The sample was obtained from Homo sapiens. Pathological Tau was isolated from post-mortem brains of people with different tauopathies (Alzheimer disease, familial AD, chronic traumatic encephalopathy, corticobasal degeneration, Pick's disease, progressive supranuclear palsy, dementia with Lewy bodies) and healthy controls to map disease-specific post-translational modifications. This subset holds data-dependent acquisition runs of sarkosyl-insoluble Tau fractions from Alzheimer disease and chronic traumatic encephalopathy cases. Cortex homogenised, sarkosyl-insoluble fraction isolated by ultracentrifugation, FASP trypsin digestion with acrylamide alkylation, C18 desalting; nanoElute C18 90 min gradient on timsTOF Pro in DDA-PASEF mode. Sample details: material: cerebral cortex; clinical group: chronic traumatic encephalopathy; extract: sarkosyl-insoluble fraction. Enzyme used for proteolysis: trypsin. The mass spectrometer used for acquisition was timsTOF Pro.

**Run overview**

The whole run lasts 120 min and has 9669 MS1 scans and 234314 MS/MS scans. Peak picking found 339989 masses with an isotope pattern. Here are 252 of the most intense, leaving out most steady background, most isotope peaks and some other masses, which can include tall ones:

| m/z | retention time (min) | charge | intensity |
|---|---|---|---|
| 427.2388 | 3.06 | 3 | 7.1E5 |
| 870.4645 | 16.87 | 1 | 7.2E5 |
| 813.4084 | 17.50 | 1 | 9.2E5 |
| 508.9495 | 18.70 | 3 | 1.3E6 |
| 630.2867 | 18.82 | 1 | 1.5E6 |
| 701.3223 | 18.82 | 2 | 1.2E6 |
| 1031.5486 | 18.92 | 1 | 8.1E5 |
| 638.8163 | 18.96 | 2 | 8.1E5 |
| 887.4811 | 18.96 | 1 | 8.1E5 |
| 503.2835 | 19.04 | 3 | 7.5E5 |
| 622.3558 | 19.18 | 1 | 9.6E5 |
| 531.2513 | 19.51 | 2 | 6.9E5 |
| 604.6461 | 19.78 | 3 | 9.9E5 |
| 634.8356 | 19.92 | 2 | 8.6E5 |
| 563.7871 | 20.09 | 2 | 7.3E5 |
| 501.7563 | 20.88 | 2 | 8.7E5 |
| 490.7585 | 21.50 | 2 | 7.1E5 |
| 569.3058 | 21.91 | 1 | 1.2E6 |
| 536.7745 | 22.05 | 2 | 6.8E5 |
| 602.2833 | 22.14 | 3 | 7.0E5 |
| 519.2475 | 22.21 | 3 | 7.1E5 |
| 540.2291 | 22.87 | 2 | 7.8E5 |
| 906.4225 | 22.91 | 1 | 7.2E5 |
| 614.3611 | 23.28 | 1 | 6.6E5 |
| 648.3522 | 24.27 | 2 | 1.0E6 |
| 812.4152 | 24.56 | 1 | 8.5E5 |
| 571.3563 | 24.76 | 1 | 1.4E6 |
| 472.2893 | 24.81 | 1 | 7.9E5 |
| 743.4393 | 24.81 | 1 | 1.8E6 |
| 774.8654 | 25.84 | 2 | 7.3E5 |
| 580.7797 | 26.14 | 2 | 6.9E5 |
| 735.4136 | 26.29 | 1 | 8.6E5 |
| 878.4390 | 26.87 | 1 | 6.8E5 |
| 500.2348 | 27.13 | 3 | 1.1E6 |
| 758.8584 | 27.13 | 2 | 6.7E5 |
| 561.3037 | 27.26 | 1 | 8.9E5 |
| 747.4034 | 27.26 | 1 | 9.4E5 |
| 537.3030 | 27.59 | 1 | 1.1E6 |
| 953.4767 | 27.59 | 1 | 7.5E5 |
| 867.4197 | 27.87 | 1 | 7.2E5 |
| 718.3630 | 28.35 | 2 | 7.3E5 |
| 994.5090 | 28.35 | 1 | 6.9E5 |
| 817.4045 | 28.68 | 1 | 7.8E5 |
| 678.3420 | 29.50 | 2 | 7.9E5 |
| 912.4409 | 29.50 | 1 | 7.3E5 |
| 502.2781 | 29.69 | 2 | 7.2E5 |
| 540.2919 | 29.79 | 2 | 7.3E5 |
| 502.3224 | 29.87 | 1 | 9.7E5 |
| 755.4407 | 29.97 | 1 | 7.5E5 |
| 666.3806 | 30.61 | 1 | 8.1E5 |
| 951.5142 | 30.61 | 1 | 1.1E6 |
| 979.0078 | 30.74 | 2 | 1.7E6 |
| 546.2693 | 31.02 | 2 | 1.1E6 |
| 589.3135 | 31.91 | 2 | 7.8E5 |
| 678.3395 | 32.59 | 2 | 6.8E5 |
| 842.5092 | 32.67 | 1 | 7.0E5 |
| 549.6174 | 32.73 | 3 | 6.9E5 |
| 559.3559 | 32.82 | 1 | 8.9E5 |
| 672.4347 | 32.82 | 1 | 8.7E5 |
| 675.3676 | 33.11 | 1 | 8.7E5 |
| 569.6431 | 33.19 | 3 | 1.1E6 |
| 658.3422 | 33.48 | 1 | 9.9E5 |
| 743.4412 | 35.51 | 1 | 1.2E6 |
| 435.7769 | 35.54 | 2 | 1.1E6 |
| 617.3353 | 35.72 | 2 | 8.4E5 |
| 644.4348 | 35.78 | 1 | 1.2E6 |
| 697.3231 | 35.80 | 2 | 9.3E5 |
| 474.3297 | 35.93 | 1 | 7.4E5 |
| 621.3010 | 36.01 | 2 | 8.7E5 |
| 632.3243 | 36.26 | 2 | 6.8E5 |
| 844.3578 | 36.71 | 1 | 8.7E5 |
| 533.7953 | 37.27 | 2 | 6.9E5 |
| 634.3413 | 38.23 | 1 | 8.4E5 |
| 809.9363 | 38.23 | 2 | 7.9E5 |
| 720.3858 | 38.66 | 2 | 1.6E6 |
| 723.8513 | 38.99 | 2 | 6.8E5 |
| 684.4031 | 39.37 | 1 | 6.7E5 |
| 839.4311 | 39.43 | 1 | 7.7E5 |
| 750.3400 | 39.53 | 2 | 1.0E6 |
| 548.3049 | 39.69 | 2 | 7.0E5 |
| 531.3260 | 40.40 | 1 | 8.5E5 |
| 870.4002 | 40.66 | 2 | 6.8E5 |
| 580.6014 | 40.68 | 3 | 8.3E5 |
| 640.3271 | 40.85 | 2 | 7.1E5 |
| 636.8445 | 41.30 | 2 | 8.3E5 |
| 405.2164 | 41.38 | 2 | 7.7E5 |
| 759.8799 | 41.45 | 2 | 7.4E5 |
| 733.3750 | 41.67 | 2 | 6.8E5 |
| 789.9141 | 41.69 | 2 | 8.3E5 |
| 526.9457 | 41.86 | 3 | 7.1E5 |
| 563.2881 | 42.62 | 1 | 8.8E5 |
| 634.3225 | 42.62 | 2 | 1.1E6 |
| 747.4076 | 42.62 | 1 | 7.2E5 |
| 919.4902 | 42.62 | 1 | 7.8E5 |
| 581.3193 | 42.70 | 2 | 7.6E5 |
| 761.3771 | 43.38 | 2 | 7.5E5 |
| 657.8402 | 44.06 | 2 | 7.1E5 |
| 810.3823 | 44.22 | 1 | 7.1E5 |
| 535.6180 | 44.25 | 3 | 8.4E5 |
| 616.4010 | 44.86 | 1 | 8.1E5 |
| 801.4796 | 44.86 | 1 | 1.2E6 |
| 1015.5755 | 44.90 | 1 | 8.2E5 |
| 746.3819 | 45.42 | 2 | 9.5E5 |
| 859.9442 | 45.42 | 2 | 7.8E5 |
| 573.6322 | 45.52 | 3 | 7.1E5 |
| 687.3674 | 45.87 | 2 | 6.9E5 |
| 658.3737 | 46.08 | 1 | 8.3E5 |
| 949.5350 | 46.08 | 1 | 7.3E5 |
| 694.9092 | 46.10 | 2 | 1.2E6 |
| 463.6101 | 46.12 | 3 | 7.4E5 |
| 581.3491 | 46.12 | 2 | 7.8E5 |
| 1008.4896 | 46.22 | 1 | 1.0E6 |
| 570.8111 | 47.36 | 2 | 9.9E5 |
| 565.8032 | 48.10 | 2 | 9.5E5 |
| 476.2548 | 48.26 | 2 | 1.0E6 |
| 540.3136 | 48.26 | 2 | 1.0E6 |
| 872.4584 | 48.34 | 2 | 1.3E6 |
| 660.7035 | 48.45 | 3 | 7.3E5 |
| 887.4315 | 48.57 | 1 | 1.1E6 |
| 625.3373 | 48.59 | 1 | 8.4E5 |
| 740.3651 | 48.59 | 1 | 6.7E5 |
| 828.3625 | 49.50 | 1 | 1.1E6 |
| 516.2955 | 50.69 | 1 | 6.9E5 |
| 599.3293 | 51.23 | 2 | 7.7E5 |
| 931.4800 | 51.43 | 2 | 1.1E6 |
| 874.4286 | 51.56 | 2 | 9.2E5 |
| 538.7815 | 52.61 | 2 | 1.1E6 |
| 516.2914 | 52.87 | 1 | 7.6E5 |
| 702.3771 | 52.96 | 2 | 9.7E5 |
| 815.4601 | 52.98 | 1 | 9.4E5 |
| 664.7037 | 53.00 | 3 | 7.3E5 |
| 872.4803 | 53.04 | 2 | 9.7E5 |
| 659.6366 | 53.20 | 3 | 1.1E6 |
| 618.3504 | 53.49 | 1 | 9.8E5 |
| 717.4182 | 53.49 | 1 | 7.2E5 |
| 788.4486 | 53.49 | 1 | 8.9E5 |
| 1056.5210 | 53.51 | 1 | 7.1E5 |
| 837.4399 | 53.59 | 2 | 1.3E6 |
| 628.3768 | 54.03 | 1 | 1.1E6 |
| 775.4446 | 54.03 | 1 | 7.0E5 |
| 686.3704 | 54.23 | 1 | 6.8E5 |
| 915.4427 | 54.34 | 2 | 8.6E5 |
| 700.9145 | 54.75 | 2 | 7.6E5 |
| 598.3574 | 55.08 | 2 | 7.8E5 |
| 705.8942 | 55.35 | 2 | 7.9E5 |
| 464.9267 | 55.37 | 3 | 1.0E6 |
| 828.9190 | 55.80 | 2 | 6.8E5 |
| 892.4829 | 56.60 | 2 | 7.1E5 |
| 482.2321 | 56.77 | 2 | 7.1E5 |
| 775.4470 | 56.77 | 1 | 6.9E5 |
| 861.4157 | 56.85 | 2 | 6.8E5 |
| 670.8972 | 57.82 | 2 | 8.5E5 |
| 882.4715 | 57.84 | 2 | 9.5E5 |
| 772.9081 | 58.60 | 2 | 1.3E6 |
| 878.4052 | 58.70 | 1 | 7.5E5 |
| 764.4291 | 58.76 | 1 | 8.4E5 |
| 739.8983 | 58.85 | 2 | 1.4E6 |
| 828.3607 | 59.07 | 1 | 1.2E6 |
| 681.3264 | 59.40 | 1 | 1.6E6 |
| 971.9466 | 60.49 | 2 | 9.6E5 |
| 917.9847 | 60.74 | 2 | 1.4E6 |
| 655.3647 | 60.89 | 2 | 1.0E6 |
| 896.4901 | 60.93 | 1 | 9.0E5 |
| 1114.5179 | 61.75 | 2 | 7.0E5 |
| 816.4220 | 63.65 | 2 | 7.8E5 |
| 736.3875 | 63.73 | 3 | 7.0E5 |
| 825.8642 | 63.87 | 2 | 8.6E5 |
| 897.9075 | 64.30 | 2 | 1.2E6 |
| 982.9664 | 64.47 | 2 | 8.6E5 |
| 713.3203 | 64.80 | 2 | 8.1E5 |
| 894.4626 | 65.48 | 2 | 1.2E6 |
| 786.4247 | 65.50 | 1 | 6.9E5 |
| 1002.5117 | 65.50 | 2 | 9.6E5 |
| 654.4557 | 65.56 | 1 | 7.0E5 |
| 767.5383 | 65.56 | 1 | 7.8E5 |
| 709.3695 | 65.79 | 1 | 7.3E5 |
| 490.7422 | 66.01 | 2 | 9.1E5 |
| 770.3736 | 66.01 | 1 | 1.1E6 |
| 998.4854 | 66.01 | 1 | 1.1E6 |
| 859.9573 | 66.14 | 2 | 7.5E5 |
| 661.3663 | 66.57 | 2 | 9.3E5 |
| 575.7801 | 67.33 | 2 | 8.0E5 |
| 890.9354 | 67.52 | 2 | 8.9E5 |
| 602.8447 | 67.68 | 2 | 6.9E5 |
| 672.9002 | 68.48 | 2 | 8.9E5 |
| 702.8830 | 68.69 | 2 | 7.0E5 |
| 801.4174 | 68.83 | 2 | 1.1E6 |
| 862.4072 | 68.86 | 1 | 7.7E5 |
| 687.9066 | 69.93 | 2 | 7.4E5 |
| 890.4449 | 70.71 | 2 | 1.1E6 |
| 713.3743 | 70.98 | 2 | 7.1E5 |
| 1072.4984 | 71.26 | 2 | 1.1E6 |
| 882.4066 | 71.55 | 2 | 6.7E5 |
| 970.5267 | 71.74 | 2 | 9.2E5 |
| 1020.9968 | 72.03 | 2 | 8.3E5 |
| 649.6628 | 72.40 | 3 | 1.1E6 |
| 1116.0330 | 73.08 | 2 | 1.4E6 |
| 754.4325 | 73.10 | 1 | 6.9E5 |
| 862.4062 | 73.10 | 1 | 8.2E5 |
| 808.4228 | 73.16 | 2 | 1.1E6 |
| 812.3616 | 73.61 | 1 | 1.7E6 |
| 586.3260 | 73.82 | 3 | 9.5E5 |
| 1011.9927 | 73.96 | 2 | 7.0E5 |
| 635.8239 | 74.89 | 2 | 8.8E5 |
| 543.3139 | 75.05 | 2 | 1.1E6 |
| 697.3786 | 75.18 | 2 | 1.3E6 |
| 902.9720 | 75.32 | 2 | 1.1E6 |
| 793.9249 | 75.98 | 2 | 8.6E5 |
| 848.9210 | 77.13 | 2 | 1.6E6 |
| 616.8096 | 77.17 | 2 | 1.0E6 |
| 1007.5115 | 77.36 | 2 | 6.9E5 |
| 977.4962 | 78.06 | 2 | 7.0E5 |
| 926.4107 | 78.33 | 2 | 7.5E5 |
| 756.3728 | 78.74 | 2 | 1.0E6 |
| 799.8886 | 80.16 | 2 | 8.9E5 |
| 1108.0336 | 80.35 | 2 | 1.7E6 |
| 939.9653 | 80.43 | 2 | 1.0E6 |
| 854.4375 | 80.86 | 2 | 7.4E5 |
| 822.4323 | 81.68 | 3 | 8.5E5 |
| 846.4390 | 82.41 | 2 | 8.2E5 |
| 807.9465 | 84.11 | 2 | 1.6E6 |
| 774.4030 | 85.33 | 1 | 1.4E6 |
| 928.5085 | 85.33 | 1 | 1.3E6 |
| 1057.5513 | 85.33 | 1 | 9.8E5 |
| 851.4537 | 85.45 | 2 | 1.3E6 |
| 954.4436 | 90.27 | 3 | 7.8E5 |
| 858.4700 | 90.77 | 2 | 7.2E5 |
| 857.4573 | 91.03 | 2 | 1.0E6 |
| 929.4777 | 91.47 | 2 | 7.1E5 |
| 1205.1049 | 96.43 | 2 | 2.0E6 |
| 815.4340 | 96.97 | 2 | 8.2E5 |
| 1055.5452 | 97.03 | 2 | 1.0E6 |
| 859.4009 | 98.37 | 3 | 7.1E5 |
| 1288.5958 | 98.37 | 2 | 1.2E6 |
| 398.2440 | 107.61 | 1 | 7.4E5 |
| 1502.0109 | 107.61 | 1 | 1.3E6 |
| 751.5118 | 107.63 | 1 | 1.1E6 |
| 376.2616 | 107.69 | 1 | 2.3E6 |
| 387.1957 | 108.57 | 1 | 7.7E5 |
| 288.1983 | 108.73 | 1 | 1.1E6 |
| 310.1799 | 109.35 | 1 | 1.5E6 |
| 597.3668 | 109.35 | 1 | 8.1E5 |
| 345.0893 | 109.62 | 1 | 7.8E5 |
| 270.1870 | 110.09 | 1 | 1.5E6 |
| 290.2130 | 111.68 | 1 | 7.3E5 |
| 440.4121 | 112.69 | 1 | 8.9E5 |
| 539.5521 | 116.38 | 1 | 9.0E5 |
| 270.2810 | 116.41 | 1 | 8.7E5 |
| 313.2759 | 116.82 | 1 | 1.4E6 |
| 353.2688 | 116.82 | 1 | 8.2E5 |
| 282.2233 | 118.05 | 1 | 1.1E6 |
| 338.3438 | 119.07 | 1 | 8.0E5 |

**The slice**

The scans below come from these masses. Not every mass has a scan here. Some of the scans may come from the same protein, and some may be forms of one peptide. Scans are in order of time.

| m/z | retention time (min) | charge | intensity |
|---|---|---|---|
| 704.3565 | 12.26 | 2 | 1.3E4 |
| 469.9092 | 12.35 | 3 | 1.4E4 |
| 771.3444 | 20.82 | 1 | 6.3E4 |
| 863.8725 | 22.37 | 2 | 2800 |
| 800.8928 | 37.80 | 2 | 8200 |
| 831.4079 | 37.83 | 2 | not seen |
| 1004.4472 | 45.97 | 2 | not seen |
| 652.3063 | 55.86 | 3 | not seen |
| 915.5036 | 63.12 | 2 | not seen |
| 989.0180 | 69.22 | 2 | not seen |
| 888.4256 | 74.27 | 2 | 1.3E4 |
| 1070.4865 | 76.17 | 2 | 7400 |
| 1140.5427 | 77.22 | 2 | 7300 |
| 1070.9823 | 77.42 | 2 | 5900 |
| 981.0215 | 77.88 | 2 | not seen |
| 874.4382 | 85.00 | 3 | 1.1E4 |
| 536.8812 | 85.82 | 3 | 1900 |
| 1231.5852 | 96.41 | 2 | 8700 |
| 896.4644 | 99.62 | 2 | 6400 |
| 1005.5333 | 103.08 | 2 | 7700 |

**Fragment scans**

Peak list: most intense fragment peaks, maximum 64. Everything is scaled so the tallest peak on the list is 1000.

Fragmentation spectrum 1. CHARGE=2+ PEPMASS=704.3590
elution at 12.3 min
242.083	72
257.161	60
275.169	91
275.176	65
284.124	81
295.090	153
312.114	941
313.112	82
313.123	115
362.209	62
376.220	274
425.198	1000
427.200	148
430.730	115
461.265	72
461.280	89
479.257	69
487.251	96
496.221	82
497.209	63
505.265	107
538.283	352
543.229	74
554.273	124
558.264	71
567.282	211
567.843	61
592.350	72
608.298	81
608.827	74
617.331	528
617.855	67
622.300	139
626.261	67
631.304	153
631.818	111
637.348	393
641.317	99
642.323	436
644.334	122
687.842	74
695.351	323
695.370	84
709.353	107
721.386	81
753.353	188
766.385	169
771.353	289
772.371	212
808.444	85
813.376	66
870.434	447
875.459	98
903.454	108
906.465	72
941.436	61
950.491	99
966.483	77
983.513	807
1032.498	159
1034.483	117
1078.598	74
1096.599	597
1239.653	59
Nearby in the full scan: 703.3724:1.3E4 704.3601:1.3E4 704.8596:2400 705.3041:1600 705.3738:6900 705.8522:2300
Peaks accounted for: y2 +QK 275.169, y3 +T 376.220, y4 +E 505.265, y5 +H 642.323, y6 +E 771.353, y7 +V 870.434, y8 +L 983.513, y9 +L 1096.599, y10++ +H 617.331, b2 +C(+71.04)H 312.114, b3 +L 425.198, b4 +L 538.283, b5 +V 637.348, b6 +E 766.385, b7 +H 903.454, b8 +E 1032.498, b9++ +T 567.282, b10++ +Q 631.304, y2-H2O 257.161, y4-H2O 487.251, y6-H2O 753.353, y7-NH3++ 427.200, y8-NH3 966.483, y9-H2O 1078.598, y10-NH3++ 608.827, b9-H2O++ 558.264, b10-H2O++ 622.300, a7 875.459, p-H2O++ 695.351
Peptide candidates: {"C(+71.04)HLLVEHETQK": "firm"}
Source protein: STE20-like serine/threonine-protein kinase (SLK, Q9H2G2) (or a close relative)

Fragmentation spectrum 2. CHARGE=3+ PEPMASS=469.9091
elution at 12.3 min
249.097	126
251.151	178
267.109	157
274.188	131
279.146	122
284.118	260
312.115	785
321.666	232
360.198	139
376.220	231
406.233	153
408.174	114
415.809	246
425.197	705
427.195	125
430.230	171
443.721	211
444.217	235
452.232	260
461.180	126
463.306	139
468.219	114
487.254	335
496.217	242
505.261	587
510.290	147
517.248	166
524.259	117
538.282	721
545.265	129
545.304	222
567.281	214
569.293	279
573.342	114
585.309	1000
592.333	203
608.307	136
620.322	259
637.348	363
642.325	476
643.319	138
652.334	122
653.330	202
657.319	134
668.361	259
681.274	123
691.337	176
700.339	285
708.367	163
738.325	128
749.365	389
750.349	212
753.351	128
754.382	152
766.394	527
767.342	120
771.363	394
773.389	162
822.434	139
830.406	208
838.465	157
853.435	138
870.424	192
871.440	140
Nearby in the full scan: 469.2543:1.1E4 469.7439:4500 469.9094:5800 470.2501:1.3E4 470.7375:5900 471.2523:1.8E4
The same neutral mass as scan 1, in a different charge state and at about the same time. Shared peaks include that scan's b5, b6, b9++, y3, y4, y5, y6 and y7.
Peaks accounted for: y3 +TQK 376.220, y4 +E 505.261, y5 +H 642.325, y5++ 321.666, y6 +E 771.363, y7 +V 870.424, b2 +C(+71.04)H 312.115, b3 +L 425.197, b4 +L 538.282, b5 +V 637.348, b6 +E 766.394, b7++ +H 452.232, b9++ +ET 567.281, y4-H2O 487.254, y6-H2O 753.351, a2 284.118, a4 510.290, EH-H2O internal 249.097, HL internal 251.151, EH internal 267.109, HLLV internal 463.306, HETQ internal 496.217
Peptide candidates: {"C(+71.04)HLLVEHETQK": "firm"}
Source protein: STE20-like serine/threonine-protein kinase (SLK, Q9H2G2) (or a close relative)

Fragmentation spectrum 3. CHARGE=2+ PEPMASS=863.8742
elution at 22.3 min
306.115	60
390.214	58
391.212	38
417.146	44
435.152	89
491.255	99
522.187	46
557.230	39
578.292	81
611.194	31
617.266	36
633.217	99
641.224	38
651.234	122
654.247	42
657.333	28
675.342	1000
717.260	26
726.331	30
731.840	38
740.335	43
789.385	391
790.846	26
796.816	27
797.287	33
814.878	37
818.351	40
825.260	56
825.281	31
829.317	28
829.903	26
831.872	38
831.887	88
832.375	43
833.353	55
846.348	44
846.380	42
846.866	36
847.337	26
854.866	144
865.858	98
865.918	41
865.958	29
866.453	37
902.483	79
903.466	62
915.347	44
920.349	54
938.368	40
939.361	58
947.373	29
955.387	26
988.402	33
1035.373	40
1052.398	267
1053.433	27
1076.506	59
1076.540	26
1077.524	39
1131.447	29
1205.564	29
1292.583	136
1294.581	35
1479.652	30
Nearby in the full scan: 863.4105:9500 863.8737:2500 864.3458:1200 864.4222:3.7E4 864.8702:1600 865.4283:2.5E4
Peaks accounted for: y3 +QSR 390.214, y4 +T 491.255, y5 +S 578.292, y6 +P 675.342, y7 +N 789.385, y8 +L 902.483, y9 +C(+71.04) 1076.506, y10 +E 1205.564, y11 +S 1292.583, b3 +M(+15.99)TG 306.115, b4 +E 435.152, b5 +S 522.187, b6 +E 651.234, b7 +C(+71.04) 825.281, b8 +L 938.368, b9 +N 1052.398, y6-H2O 657.333, b4-H2O 417.146, b6-H2O 633.217, b8-H2O 920.349, b9-CH4SO 988.402, b9-NH3 1035.373, b10-H2O 1131.447, a7 797.287, p-CH4SO++ 831.872, p-H2O++ 854.866, p-CH4SO++ 13C 832.375
Peptide candidates: {"M(+15.99)TGESEC(+71.04)LNPSTQSR": "firm"}
Source protein: STE20-like serine/threonine-protein kinase (SLK, Q9H2G2)

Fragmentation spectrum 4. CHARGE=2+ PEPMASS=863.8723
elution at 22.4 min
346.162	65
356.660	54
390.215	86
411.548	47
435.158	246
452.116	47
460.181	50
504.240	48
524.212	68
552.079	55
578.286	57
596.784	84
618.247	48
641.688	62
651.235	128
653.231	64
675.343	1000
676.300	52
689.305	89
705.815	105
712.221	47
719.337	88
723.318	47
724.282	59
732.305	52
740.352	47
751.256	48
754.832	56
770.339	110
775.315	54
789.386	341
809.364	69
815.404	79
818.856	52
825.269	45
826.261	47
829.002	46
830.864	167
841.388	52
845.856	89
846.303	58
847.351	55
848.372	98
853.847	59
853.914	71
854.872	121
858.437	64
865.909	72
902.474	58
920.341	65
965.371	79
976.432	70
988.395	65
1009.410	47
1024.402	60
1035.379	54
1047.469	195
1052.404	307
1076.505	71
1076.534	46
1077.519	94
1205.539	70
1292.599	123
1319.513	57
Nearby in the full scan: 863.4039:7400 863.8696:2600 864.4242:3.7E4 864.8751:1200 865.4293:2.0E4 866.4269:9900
The same precursor as scan 3 and at about the same time. Recurring here: that scan's y3, y5, y6, y7, y8, y9, y10 and y11.
Peaks accounted for: y3 +QSR 390.215, y5 +ST 578.286, y6 +P 675.343, y7 +N 789.386, y8 +L 902.474, y9 +C(+71.04) 1076.505, y10 +E 1205.539, y11 +S 1292.599, b4 435.158, b6 +SE 651.235, b7 +C(+71.04) 825.269, b9 +LN 1052.404, b8-H2O 920.341, b9-NH3 1035.379, b12-H2O 1319.513, p-H2O++ 854.872
Peptide candidates: {"M(+15.99)TGESEC(+71.04)LNPSTQSR": "firm"}
Source protein: STE20-like serine/threonine-protein kinase (SLK, Q9H2G2)

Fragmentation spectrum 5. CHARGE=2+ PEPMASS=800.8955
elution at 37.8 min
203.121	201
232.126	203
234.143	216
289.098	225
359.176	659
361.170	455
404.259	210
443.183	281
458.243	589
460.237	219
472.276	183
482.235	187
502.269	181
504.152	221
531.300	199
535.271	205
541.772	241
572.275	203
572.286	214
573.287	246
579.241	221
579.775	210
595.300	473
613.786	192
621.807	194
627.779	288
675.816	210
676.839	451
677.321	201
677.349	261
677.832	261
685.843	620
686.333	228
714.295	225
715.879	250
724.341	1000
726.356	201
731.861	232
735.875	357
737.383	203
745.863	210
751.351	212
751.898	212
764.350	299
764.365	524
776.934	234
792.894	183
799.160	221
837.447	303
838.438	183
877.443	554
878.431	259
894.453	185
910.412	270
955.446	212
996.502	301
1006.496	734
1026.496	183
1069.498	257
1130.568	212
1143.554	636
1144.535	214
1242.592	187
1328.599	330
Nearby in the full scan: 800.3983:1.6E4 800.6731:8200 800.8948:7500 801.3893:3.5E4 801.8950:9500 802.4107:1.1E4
Peaks accounted for: y2 +SK 234.143, y7 764.365, y8 +L 877.443, y9 +E 1006.496, y10 +H 1143.554, y10++ 572.275, y11 +V 1242.592, y11++ 621.807, y12++ +Q 685.843, b3 +MVQ 359.176, b4 +V 458.243, b5 +H 595.300, b6 +E 724.341, b8 +LG 894.453, b11++ +C(+71.04)EG 627.779, y12-H2O++ 676.839, y12-NH3++ 677.321, y13-H2O++ 726.356, b12-NH3++ 675.816, a2 203.121
Peptide candidates: {"MVQVHELGC(+71.04)EGISK": "firm"}
Source protein: Protein transport protein Sec23A (SEC23A, Q15436)

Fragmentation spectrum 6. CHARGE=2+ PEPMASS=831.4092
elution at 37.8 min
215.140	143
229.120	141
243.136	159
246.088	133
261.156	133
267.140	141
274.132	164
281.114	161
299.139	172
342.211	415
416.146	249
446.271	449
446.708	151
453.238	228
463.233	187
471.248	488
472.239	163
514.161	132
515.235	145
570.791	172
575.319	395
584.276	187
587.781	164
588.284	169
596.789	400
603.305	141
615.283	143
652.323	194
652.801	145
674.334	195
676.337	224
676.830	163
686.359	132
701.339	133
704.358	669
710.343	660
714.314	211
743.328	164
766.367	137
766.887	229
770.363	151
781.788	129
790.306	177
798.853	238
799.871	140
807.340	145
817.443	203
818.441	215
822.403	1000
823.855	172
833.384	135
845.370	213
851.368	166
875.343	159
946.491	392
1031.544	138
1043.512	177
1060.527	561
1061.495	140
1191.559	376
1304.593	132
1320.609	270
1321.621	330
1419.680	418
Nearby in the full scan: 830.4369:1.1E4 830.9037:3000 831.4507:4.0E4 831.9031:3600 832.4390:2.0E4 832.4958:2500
Peaks accounted for: y2 +NK 261.156, y4 +GK 446.271, y5 +E 575.319, y6 +E 704.358, y7 +I 817.443, y8 +E 946.491, y9 +N 1060.527, y10 +M 1191.559, y11 +E 1320.609, y12 +V 1419.680, y12++ 710.343, y13++ +I 766.887, b2 +EI 243.136, b4 +VE 471.248, b7 +MNE 845.370, b12++ 701.339, y6-H2O 686.359, y9-NH3 1043.512, y10-NH3++ 587.781, b4-H2O 453.238, b5-H2O 584.276, a2 215.140, p-H2O++ 822.403, VE internal 229.120, y10-NH3++ 13C 588.284, y7 13C 818.441, y11 13C 1321.621
Peptide candidates: {"EIVEMNEIEEGKNK": "firm"}
Source protein: STE20-like serine/threonine-protein kinase (SLK, Q9H2G2)

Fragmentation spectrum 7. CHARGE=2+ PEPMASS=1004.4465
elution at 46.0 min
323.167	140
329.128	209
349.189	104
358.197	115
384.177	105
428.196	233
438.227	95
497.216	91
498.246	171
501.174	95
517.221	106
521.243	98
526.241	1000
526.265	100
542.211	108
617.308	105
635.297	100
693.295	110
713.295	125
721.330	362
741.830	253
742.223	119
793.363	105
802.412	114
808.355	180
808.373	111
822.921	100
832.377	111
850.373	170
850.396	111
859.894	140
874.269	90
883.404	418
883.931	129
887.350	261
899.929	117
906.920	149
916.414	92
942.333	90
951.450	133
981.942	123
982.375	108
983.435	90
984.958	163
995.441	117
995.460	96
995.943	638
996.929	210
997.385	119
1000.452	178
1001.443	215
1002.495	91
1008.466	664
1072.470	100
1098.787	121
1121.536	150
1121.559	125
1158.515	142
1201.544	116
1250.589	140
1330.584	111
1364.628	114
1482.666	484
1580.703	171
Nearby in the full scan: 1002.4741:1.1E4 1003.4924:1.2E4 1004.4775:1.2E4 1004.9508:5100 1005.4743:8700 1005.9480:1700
Peaks accounted for: y4 635.297, y6 +GT 793.363, y7 +G 850.396, y8 +T 951.450, y9 +G 1008.466, y10 +I 1121.536, y11 +E 1250.589, y12 +N 1364.628, y14 +SE 1580.703, b3 +GPC(+71.04) 329.128, b4 +V 428.196, b8 887.350, b9 +I 1000.452, b11 +GT 1158.515, y7-H2O 832.377, b5-H2O 497.216, p-H2O++ 995.441, p-NH3++ 995.943
Peptide candidates: {"GPC(+71.04)VSENEIGTGGTC(+71.04)QWK": "firm"}
Source protein: Protein transport protein Sec23A (SEC23A, Q15436)

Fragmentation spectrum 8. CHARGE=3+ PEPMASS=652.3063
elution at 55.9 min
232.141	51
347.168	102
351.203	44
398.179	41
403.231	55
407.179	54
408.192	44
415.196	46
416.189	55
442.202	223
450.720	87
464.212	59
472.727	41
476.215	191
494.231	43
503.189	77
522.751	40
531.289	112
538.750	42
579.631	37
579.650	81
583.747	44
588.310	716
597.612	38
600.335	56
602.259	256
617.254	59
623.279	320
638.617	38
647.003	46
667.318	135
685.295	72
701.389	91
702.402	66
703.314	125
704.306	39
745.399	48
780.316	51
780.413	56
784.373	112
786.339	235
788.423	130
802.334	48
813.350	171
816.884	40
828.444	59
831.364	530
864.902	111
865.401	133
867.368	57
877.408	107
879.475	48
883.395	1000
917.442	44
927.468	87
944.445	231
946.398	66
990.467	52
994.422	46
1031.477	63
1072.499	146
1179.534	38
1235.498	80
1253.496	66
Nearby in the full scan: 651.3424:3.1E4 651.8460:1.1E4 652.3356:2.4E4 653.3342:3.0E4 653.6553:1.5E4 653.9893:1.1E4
Peaks accounted for: y2 +GR 232.141, y3 +N(+0.98) 347.168, y4 +E 476.215, y5 +F 623.279, y6 +Y 786.339, y7 +P 883.395, y7++ 442.202, b4 503.189, b5 +V 602.259, b6 +T 703.314, b7 +Q 831.364, b7++ 416.189, b8 +L 944.445, b8++ 472.727, b9 +Q 1072.499, y8-NH3 994.422, b6-H2O 685.295, b7-H2O 813.350, b7-H2O++ 407.179, b8-NH3++ 464.212, PYF internal 408.192
Peptide candidates: {"SDYHVTQLQPYFEN(+0.98)GR": "firm"}
Source protein: Rho GTPase-activating protein 32 (ARHGAP32, A7KAX9)

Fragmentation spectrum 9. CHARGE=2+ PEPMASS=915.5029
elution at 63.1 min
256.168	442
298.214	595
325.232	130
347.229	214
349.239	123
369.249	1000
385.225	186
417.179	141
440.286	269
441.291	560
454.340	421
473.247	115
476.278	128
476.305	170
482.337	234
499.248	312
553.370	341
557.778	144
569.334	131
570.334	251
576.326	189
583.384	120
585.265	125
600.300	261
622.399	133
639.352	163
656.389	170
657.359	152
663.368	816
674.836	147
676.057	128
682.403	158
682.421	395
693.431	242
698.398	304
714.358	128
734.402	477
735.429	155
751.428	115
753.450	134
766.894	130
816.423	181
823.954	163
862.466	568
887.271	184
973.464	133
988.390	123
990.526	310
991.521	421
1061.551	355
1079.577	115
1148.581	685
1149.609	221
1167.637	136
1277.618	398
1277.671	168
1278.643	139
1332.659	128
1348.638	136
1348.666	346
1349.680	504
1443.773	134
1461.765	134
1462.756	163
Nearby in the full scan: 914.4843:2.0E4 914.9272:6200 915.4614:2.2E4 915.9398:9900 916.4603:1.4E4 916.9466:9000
Peaks accounted for: y3 +SLK 347.229, y5 +TQ 576.326, y6 +S 663.368, y7 +A 734.402, y8 +Q 862.466, y9 +Q 990.526, y10 +A 1061.551, y11 +S 1148.581, y12 +E 1277.618, y13 +A 1348.666, y13++ 674.836, y14 +L 1461.765, y15++ +A 766.894, b3 +LAL 298.214, b4 +A 369.249, b5 +L 482.337, b6 +A 553.370, b7 +E 682.421, b12 1167.637, b8-H2O 751.428, b11-NH3 1079.577, b12-H2O 1149.609, a5 454.340, ALA internal 256.168, y13 13C 1349.680, y14 13C 1462.756
Peptide candidates: {"LALALAESAQQASTQSLK": "firm"}
Source protein: Rho GTPase-activating protein 32 (ARHGAP32, A7KAX9)

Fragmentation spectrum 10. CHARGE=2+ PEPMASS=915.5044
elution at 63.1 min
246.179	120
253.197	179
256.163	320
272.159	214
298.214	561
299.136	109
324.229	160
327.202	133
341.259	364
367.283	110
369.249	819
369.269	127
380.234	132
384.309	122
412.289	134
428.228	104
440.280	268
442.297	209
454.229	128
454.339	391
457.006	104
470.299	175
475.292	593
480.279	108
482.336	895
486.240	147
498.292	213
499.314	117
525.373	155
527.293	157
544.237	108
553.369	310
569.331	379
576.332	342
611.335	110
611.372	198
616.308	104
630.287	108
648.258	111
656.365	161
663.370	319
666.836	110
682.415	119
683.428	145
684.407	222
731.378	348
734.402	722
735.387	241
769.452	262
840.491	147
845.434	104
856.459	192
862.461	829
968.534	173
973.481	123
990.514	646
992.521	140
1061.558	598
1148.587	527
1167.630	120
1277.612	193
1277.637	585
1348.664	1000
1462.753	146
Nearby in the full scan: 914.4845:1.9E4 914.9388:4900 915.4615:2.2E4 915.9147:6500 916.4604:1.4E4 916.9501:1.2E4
The same precursor as scan 9 and at about the same time. Recurring here: that scan's y6, y7, y8, y9, y10, y11, y12 and y13.
Peaks accounted for: y4 475.292, y5 +T 576.332, y6 +S 663.370, y7 +A 734.402, y8 +Q 862.461, y9 +Q 990.514, y10 +A 1061.558, y11 +S 1148.587, y12 +E 1277.637, y13 +A 1348.664, y14++ +L 731.378, b3 +LAL 298.214, b4 +A 369.249, b5 +L 482.336, b6 +A 553.369, b7 +E 682.415, b8 +S 769.452, b9 +A 840.491, b10 +Q 968.534, b12 +QA 1167.630, y8-NH3 845.434, y9-NH3 973.481, a5 454.339, a6 525.373, ALA internal 256.163
Peptide candidates: {"LALALAESAQQASTQSLK": "firm"}
Source protein: Rho GTPase-activating protein 32 (ARHGAP32, A7KAX9)

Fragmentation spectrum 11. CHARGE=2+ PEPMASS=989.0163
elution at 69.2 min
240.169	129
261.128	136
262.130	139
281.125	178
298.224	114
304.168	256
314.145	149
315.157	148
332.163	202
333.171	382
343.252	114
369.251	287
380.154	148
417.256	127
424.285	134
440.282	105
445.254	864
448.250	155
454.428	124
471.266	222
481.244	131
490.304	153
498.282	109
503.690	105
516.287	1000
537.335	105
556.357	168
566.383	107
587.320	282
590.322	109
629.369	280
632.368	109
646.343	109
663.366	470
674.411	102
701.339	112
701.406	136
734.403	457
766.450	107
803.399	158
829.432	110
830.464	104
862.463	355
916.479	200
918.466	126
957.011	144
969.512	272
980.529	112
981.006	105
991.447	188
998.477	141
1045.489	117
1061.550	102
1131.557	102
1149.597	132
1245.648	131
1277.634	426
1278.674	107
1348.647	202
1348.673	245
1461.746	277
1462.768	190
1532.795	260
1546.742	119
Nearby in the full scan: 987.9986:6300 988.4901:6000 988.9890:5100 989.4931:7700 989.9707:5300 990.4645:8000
Against scan 10, this peptide measures about 147.02 Da heavier. Shared peaks include that scan's y6, y7, y8, y10, y12 and y13. Moved by the same mass: scan 10's b5 to 629.369 (b6 here), b8 to 916.479 (b9 here).
Peaks accounted for: y6 663.366, y7 +A 734.403, y8 +Q 862.463, y10 +AQ 1061.550, y12 +ES 1277.634, y13 +A 1348.673, y14 +L 1461.746, y15 +A 1532.795, b2 +M(+15.99)L 261.128, b3 +A 332.163, b4 +L 445.254, b5 +A 516.287, b6 +L 629.369, b9 +AES 916.479, y6-NH3 646.343, y11-NH3 1131.557, b10-H2O 969.512, a3 304.168, a4 417.256, LALA internal 369.251
Peptide candidates: {"M(+15.99)LALALAESAQQASTQSLK": "firm"}
Source protein: Rho GTPase-activating protein 32 (ARHGAP32, A7KAX9)

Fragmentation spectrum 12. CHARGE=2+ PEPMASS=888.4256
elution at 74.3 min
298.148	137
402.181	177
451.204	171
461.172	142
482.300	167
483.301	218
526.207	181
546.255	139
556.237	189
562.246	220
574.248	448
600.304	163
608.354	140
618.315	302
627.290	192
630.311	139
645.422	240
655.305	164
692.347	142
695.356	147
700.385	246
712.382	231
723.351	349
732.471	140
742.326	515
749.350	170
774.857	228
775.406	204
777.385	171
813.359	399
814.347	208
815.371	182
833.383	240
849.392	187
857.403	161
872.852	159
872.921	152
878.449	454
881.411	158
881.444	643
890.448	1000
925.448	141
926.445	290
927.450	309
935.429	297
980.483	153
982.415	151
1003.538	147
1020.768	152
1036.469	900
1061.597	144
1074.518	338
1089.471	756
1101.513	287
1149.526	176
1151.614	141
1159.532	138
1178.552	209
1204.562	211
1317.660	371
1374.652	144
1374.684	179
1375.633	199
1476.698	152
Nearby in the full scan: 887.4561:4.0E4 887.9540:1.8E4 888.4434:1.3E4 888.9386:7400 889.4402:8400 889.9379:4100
Peaks accounted for: y5 618.315, y6 +M 749.350, y7 +W 935.429, y8 +T 1036.469, y11 +PAL 1317.660, y12 +G 1374.684, y13++ +C(+71.04) 774.857, b3 +INC(+71.04) 402.181, b6 +GPA 627.290, y5-H2O 600.304, b7-NH3 723.351
Peptide candidates: {"INC(+71.04)GPALTWMEIDNK": "firm"}
Source protein: Rho GTPase-activating protein 32 (ARHGAP32, A7KAX9)

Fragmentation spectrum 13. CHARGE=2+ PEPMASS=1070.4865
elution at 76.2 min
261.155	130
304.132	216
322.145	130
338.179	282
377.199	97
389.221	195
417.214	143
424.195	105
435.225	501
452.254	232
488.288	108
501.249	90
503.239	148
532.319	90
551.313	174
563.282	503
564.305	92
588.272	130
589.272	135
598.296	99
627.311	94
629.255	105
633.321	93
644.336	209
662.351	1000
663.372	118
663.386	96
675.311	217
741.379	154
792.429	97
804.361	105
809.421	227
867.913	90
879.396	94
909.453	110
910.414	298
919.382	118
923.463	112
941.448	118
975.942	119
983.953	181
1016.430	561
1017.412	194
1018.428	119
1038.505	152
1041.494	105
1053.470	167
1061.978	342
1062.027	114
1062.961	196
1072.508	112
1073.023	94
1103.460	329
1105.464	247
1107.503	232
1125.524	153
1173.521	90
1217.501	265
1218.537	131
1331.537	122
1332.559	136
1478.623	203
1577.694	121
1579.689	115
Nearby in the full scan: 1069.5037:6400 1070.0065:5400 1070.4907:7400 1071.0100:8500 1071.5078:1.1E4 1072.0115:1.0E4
Peaks accounted for: y2 +YR 338.179, y3 +Y 501.249, y4 +S 588.272, y5 +S 675.311, y6 +E 804.361, y7 +D 919.382, y8 +P 1016.430, y9 +S 1103.460, y10 +N 1217.501, y11 +N 1331.537, y12 +F 1478.623, y13 +V 1577.694, b3 +SSF 322.145, b4 +L 435.225, b5 +Q 563.282, b6 +V 662.351, b7 +F 809.421, b8 +N 923.463, b3-H2O 304.132, b4-H2O 417.214, b6-H2O 644.336, b10-NH3 1107.503, p-NH3++ 1061.978, FLQ internal 389.221, FLQV internal 488.288
Peptide candidates: {"SSFLQVFNNSPDESSYYR": "firm"}
Source protein: Protein transport protein Sec23A (SEC23A, Q15436)

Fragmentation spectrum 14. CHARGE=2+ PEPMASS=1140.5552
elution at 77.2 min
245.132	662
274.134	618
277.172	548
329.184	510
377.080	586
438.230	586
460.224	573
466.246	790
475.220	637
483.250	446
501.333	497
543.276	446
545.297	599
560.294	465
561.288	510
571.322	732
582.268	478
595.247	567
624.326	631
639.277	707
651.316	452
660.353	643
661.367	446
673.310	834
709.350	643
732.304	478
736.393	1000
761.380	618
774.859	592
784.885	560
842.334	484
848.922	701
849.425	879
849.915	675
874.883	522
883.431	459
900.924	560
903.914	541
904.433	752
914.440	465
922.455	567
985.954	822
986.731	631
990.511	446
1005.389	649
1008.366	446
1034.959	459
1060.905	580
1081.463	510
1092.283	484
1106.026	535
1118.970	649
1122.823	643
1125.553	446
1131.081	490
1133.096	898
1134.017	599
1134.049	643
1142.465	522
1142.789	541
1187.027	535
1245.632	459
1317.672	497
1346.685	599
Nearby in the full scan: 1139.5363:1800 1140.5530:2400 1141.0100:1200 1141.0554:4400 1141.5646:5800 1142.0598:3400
Peaks accounted for: y5 561.288, y6 +V 660.353, y12 1245.632, y13 +T 1346.685, b2 +IM 245.132, b6 709.350, y5-H2O 543.276
Peptide candidates: {"IMM(+15.99)FIGGPATQGPGM(+15.99)VVGDELK": "good", "IM(+15.99)MFIGGPATQGPGM(+15.99)VVGDELK": "speculative"}
Too few site-determining ions to place the modification firmly.
Source protein: Protein transport protein Sec23A (SEC23A, Q15436)

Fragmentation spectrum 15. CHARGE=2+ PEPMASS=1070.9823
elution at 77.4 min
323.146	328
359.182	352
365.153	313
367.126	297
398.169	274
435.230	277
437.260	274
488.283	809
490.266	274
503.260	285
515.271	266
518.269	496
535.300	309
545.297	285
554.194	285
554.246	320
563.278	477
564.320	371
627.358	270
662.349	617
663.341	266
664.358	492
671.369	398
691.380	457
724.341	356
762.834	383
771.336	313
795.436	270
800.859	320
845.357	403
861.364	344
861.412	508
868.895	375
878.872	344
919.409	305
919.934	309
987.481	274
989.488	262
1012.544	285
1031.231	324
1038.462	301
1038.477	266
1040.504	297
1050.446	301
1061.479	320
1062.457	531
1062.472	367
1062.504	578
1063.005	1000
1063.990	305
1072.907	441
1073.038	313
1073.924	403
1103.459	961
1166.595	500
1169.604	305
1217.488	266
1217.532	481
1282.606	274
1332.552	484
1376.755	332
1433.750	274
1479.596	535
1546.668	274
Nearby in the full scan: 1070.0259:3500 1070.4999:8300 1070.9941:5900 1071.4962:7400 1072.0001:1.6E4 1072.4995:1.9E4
Peaks accounted for: y9 1103.459, y10 +N 1217.488, y11 +N(+0.98) 1332.552, y12 +F 1479.596, b4 435.230, b5 +Q 563.278, b6 +V 662.349, b9 +FN(+0.98)N 1038.477, y14-NH3++ 845.357, p-NH3++ 1062.457
Peptide candidates: {"SSFLQVFN(+0.98)NSPDESSYYR": "tentative", "SSFLQVFNN(+0.98)SPDESSYYR": "speculative"}
Too few site-determining ions to place the modification firmly.
Source protein: Protein transport protein Sec23A (SEC23A, Q15436), if the peptide is right

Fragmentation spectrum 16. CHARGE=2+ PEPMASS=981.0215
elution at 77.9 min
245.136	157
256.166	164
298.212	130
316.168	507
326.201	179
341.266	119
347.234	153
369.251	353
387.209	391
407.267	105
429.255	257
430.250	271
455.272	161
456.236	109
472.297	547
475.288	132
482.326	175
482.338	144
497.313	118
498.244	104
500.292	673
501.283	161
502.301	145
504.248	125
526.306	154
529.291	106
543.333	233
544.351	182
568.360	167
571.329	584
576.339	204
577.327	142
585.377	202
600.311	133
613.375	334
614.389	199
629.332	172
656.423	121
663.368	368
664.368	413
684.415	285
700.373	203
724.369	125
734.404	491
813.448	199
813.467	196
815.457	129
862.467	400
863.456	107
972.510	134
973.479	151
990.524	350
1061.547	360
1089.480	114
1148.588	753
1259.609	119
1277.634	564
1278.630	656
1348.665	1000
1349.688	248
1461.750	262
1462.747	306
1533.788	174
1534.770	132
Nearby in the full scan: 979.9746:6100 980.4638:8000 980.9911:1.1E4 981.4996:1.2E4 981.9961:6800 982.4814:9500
Compared with scan 11, this peptide measures about 15.99 Da lighter. The peaks in common include that scan's y6, y7, y8, y10, y12, y13 and y14. Shifted by that mass: that scan's b2 to 245.136, b3 to 316.168, b4 to 429.255, b5 to 500.292, b6 to 613.375.
Peaks accounted for: y3 +SLK 347.234, y4 +Q 475.288, y5 +T 576.339, y6 +S 663.368, y7 +A 734.404, y8 +Q 862.467, y9 +Q 990.524, y10 +A 1061.547, y11 +S 1148.588, y12 +E 1277.634, y13 +A 1348.665, y14 +L 1461.750, b2 +ML 245.136, b3 +A 316.168, b4 +L 429.255, b5 +A 500.292, b6 +L 613.375, b7 +A 684.415, b8 +E 813.448, y9-NH3 973.479, y12-H2O 1259.609, a5 472.297, a6 585.377, p-NH3++ 972.510, ALA internal 256.166, LAL internal 298.212, LALA internal 369.251, y12 13C 1278.630, y14 13C 1462.747
Peptide candidates: {"MLALALAESAQQASTQSLK": "firm"}
Source protein: Rho GTPase-activating protein 32 (ARHGAP32, A7KAX9)

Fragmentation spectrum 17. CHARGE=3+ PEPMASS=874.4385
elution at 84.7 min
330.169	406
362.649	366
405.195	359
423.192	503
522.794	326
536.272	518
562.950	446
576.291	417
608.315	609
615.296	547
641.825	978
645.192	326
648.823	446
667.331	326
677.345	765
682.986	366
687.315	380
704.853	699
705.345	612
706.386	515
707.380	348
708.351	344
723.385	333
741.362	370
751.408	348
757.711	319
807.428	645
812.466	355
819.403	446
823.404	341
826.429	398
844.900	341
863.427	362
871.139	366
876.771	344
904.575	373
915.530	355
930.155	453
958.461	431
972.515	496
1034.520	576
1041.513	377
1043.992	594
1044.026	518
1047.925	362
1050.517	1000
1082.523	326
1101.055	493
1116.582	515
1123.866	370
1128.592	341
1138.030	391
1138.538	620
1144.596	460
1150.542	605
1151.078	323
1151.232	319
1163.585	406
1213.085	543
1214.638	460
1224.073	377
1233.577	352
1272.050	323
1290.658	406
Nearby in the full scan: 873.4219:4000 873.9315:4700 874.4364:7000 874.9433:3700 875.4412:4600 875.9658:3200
Peaks accounted for: y3 +EM(+15.99)K 423.192, y4 +L 536.272, y6 +GL 706.386, y7 +T 807.428, y9 +DQ 1050.517, y10 +L 1163.585, y12++ +C(+71.04)A 704.853, b8 751.408, b18++ 958.461, b20-H2O++ 1034.520
Peptide candidates: {"AATTGHVIDIYAC(+71.04)ALDQTGLLEM(+15.99)K": "good"}
Source protein: Protein transport protein Sec23A (SEC23A, Q15436)

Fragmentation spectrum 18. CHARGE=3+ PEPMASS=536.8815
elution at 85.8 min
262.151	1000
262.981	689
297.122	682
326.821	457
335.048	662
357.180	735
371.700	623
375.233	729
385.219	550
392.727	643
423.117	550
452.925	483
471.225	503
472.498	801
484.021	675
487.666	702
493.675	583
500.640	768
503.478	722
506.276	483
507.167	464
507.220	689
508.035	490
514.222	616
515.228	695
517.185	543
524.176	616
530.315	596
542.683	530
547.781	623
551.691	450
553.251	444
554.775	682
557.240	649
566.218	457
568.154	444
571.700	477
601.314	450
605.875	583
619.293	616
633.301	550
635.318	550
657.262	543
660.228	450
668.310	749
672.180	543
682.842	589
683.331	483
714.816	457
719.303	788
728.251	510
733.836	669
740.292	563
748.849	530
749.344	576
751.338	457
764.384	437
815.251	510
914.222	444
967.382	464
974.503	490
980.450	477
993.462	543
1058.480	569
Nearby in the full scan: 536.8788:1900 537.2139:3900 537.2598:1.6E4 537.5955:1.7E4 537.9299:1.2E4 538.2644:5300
Peaks accounted for: -
Peptide candidates: unassigned

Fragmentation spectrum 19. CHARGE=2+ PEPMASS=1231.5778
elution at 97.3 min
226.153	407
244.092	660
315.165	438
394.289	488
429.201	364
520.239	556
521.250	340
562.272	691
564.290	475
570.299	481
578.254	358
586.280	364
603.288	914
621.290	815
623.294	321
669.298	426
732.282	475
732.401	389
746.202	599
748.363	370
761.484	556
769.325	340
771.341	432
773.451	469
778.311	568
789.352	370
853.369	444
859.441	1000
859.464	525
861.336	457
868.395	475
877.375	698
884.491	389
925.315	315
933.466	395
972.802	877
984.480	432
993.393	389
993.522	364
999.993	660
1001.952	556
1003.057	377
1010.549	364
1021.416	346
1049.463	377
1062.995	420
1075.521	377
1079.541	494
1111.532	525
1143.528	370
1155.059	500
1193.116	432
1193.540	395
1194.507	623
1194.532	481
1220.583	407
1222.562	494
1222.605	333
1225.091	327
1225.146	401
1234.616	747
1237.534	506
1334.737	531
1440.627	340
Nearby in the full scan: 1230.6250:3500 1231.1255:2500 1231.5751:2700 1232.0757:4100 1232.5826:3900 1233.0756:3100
Peaks accounted for: y6 769.325, y7 +V 868.395, b5 520.239, b6 +T 621.290, b9-H2O 1049.463, p-H2O++ 1222.562
Peptide candidates: {"DSFIGTPYWMAPEVVMC(+71.04)ETSK": "good"}
Source protein: STE20-like serine/threonine-protein kinase (SLK, Q9H2G2)

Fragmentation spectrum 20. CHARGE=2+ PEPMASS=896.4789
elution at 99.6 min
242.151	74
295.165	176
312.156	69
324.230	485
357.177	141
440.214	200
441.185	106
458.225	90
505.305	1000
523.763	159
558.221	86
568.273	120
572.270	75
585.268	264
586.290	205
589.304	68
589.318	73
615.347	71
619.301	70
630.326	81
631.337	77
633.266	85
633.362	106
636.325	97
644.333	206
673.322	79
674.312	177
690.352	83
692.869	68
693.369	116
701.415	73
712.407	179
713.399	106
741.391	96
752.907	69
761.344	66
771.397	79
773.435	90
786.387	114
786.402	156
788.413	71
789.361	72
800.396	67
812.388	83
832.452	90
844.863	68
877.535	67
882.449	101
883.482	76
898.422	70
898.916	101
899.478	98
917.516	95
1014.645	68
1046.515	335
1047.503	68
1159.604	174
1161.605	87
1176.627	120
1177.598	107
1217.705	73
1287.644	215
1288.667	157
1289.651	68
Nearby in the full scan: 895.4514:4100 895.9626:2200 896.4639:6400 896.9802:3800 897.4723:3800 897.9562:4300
Peaks accounted for: y2 +LY 295.165, y4 +PI 505.305, y5 +Q 633.362, b3 +QDL 357.177, b4 +T 458.225, b5 +Q 586.290, b6 +S 673.322, b7 +L 786.402, b8 +I 899.478, b9 +M(+15.99) 1046.515, b10 +I 1159.604, b11 +Q 1287.644, b4-H2O 440.214, b5-H2O 568.273, b8-NH3 882.449, PIL internal 324.230
Peptide candidates: {"QDLTQSLIM(+15.99)IQPILY": "firm"}
Source protein: Protein transport protein Sec23A (SEC23A, Q15436) (or a close relative)

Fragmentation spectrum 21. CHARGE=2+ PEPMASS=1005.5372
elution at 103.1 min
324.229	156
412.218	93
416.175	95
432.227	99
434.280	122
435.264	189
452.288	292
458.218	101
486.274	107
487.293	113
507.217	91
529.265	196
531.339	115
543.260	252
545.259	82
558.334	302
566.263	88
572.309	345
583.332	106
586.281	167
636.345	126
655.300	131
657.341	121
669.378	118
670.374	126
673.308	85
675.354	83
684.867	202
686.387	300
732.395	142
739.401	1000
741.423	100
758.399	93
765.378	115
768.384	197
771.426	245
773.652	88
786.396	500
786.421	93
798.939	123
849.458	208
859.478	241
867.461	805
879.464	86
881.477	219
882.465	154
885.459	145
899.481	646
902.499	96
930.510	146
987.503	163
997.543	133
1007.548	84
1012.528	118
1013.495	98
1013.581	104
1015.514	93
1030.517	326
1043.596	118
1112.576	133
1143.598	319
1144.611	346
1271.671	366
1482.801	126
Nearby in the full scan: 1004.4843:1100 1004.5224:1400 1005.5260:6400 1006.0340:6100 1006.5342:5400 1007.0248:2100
Compared with scan 20, this peptide measures about 218.12 Da heavier. The peaks in common include that scan's b4, b5, b6, b7 and b8.
Peaks accounted for: y3 +YAY 416.175, y4 +L 529.265, y6 +PI 739.401, y7 +Q 867.461, b4 458.218, b5 +Q 586.281, b6 +S 673.308, b7 +L 786.396, b8 +I 899.481, b9 +M 1030.517, b10 +I 1143.598, b11 +Q 1271.671, b6-H2O 655.300, b7-H2O 768.384, b8-H2O 881.477, b8-NH3 882.465, b9-H2O 1012.528, b9-NH3 1013.495, a7 758.399, PIL internal 324.229, IQPI internal 452.288, IMIQ internal 486.274, PILY internal 487.293, b10 13C 1144.611
Peptide candidates: {"QDLTQSLIMIQPILYAY": "firm"}
Source protein: Protein transport protein Sec23A (SEC23A, Q15436)

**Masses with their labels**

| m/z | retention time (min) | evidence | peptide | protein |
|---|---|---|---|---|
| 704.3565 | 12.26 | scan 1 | C(+71.04)HLLVEHETQK | SLK (or a close relative) |
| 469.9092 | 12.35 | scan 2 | C(+71.04)HLLVEHETQK | SLK (or a close relative) |
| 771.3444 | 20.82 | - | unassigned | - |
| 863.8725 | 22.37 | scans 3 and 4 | M(+15.99)TGESEC(+71.04)LNPSTQSR | SLK |
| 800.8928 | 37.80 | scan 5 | MVQVHELGC(+71.04)EGISK | SEC23A |
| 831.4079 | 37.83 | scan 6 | EIVEMNEIEEGKNK | SLK |
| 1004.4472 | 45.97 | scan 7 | GPC(+71.04)VSENEIGTGGTC(+71.04)QWK | SEC23A |
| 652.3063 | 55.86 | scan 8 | SDYHVTQLQPYFEN(+0.98)GR | ARHGAP32 |
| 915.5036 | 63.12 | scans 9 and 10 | LALALAESAQQASTQSLK | ARHGAP32 |
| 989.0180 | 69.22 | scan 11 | M(+15.99)LALALAESAQQASTQSLK | ARHGAP32 |
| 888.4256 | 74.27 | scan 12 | INC(+71.04)GPALTWMEIDNK | ARHGAP32 |
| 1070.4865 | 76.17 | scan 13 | SSFLQVFNNSPDESSYYR | SEC23A |
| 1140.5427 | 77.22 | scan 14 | IMM(+15.99)FIGGPATQGPGM(+15.99)VVGDELK (site uncertain) | SEC23A |
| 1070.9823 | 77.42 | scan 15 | SSFLQVFN(+0.98)NSPDESSYYR (only a guess) | SEC23A, if the peptide is right |
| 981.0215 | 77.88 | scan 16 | MLALALAESAQQASTQSLK | ARHGAP32 |
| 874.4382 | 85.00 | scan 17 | AATTGHVIDIYAC(+71.04)ALDQTGLLEM(+15.99)K | SEC23A |
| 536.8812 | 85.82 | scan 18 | unassigned | - |
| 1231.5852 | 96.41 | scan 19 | DSFIGTPYWMAPEVVMC(+71.04)ETSK | SLK |
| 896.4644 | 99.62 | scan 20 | QDLTQSLIM(+15.99)IQPILY | SEC23A (or a close relative) |
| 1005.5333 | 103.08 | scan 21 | QDLTQSLIMIQPILYAY | SEC23A |

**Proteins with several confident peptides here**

- Scans 1, 2, 3, 4, 6 and 19: 4 peptides of STE20-like serine/threonine-protein kinase (SLK, Q9H2G2). These scans cover residues 188-208, 604-617, 1153-1163 and 1206-1220 of its 1235 residues. 1 of the peptides could also come from a close relative.
- Scans 5, 7, 13, 14, 17, 20 and 21: 7 peptides of Protein transport protein Sec23A (SEC23A, Q15436). These scans cover residues 172-185, 286-307, 338-361, 430-447, 587-604 and 610-626 of its 765 residues. 1 of the peptides could also come from a close relative. Scan 15 may belong here too.
- Scans 8, 9, 10, 11, 12 and 16: 4 peptides of Rho GTPase-activating protein 32 (ARHGAP32, A7KAX9). These scans cover residues 230-244, 1042-1060 and 1630-1645 of its 2087 residues.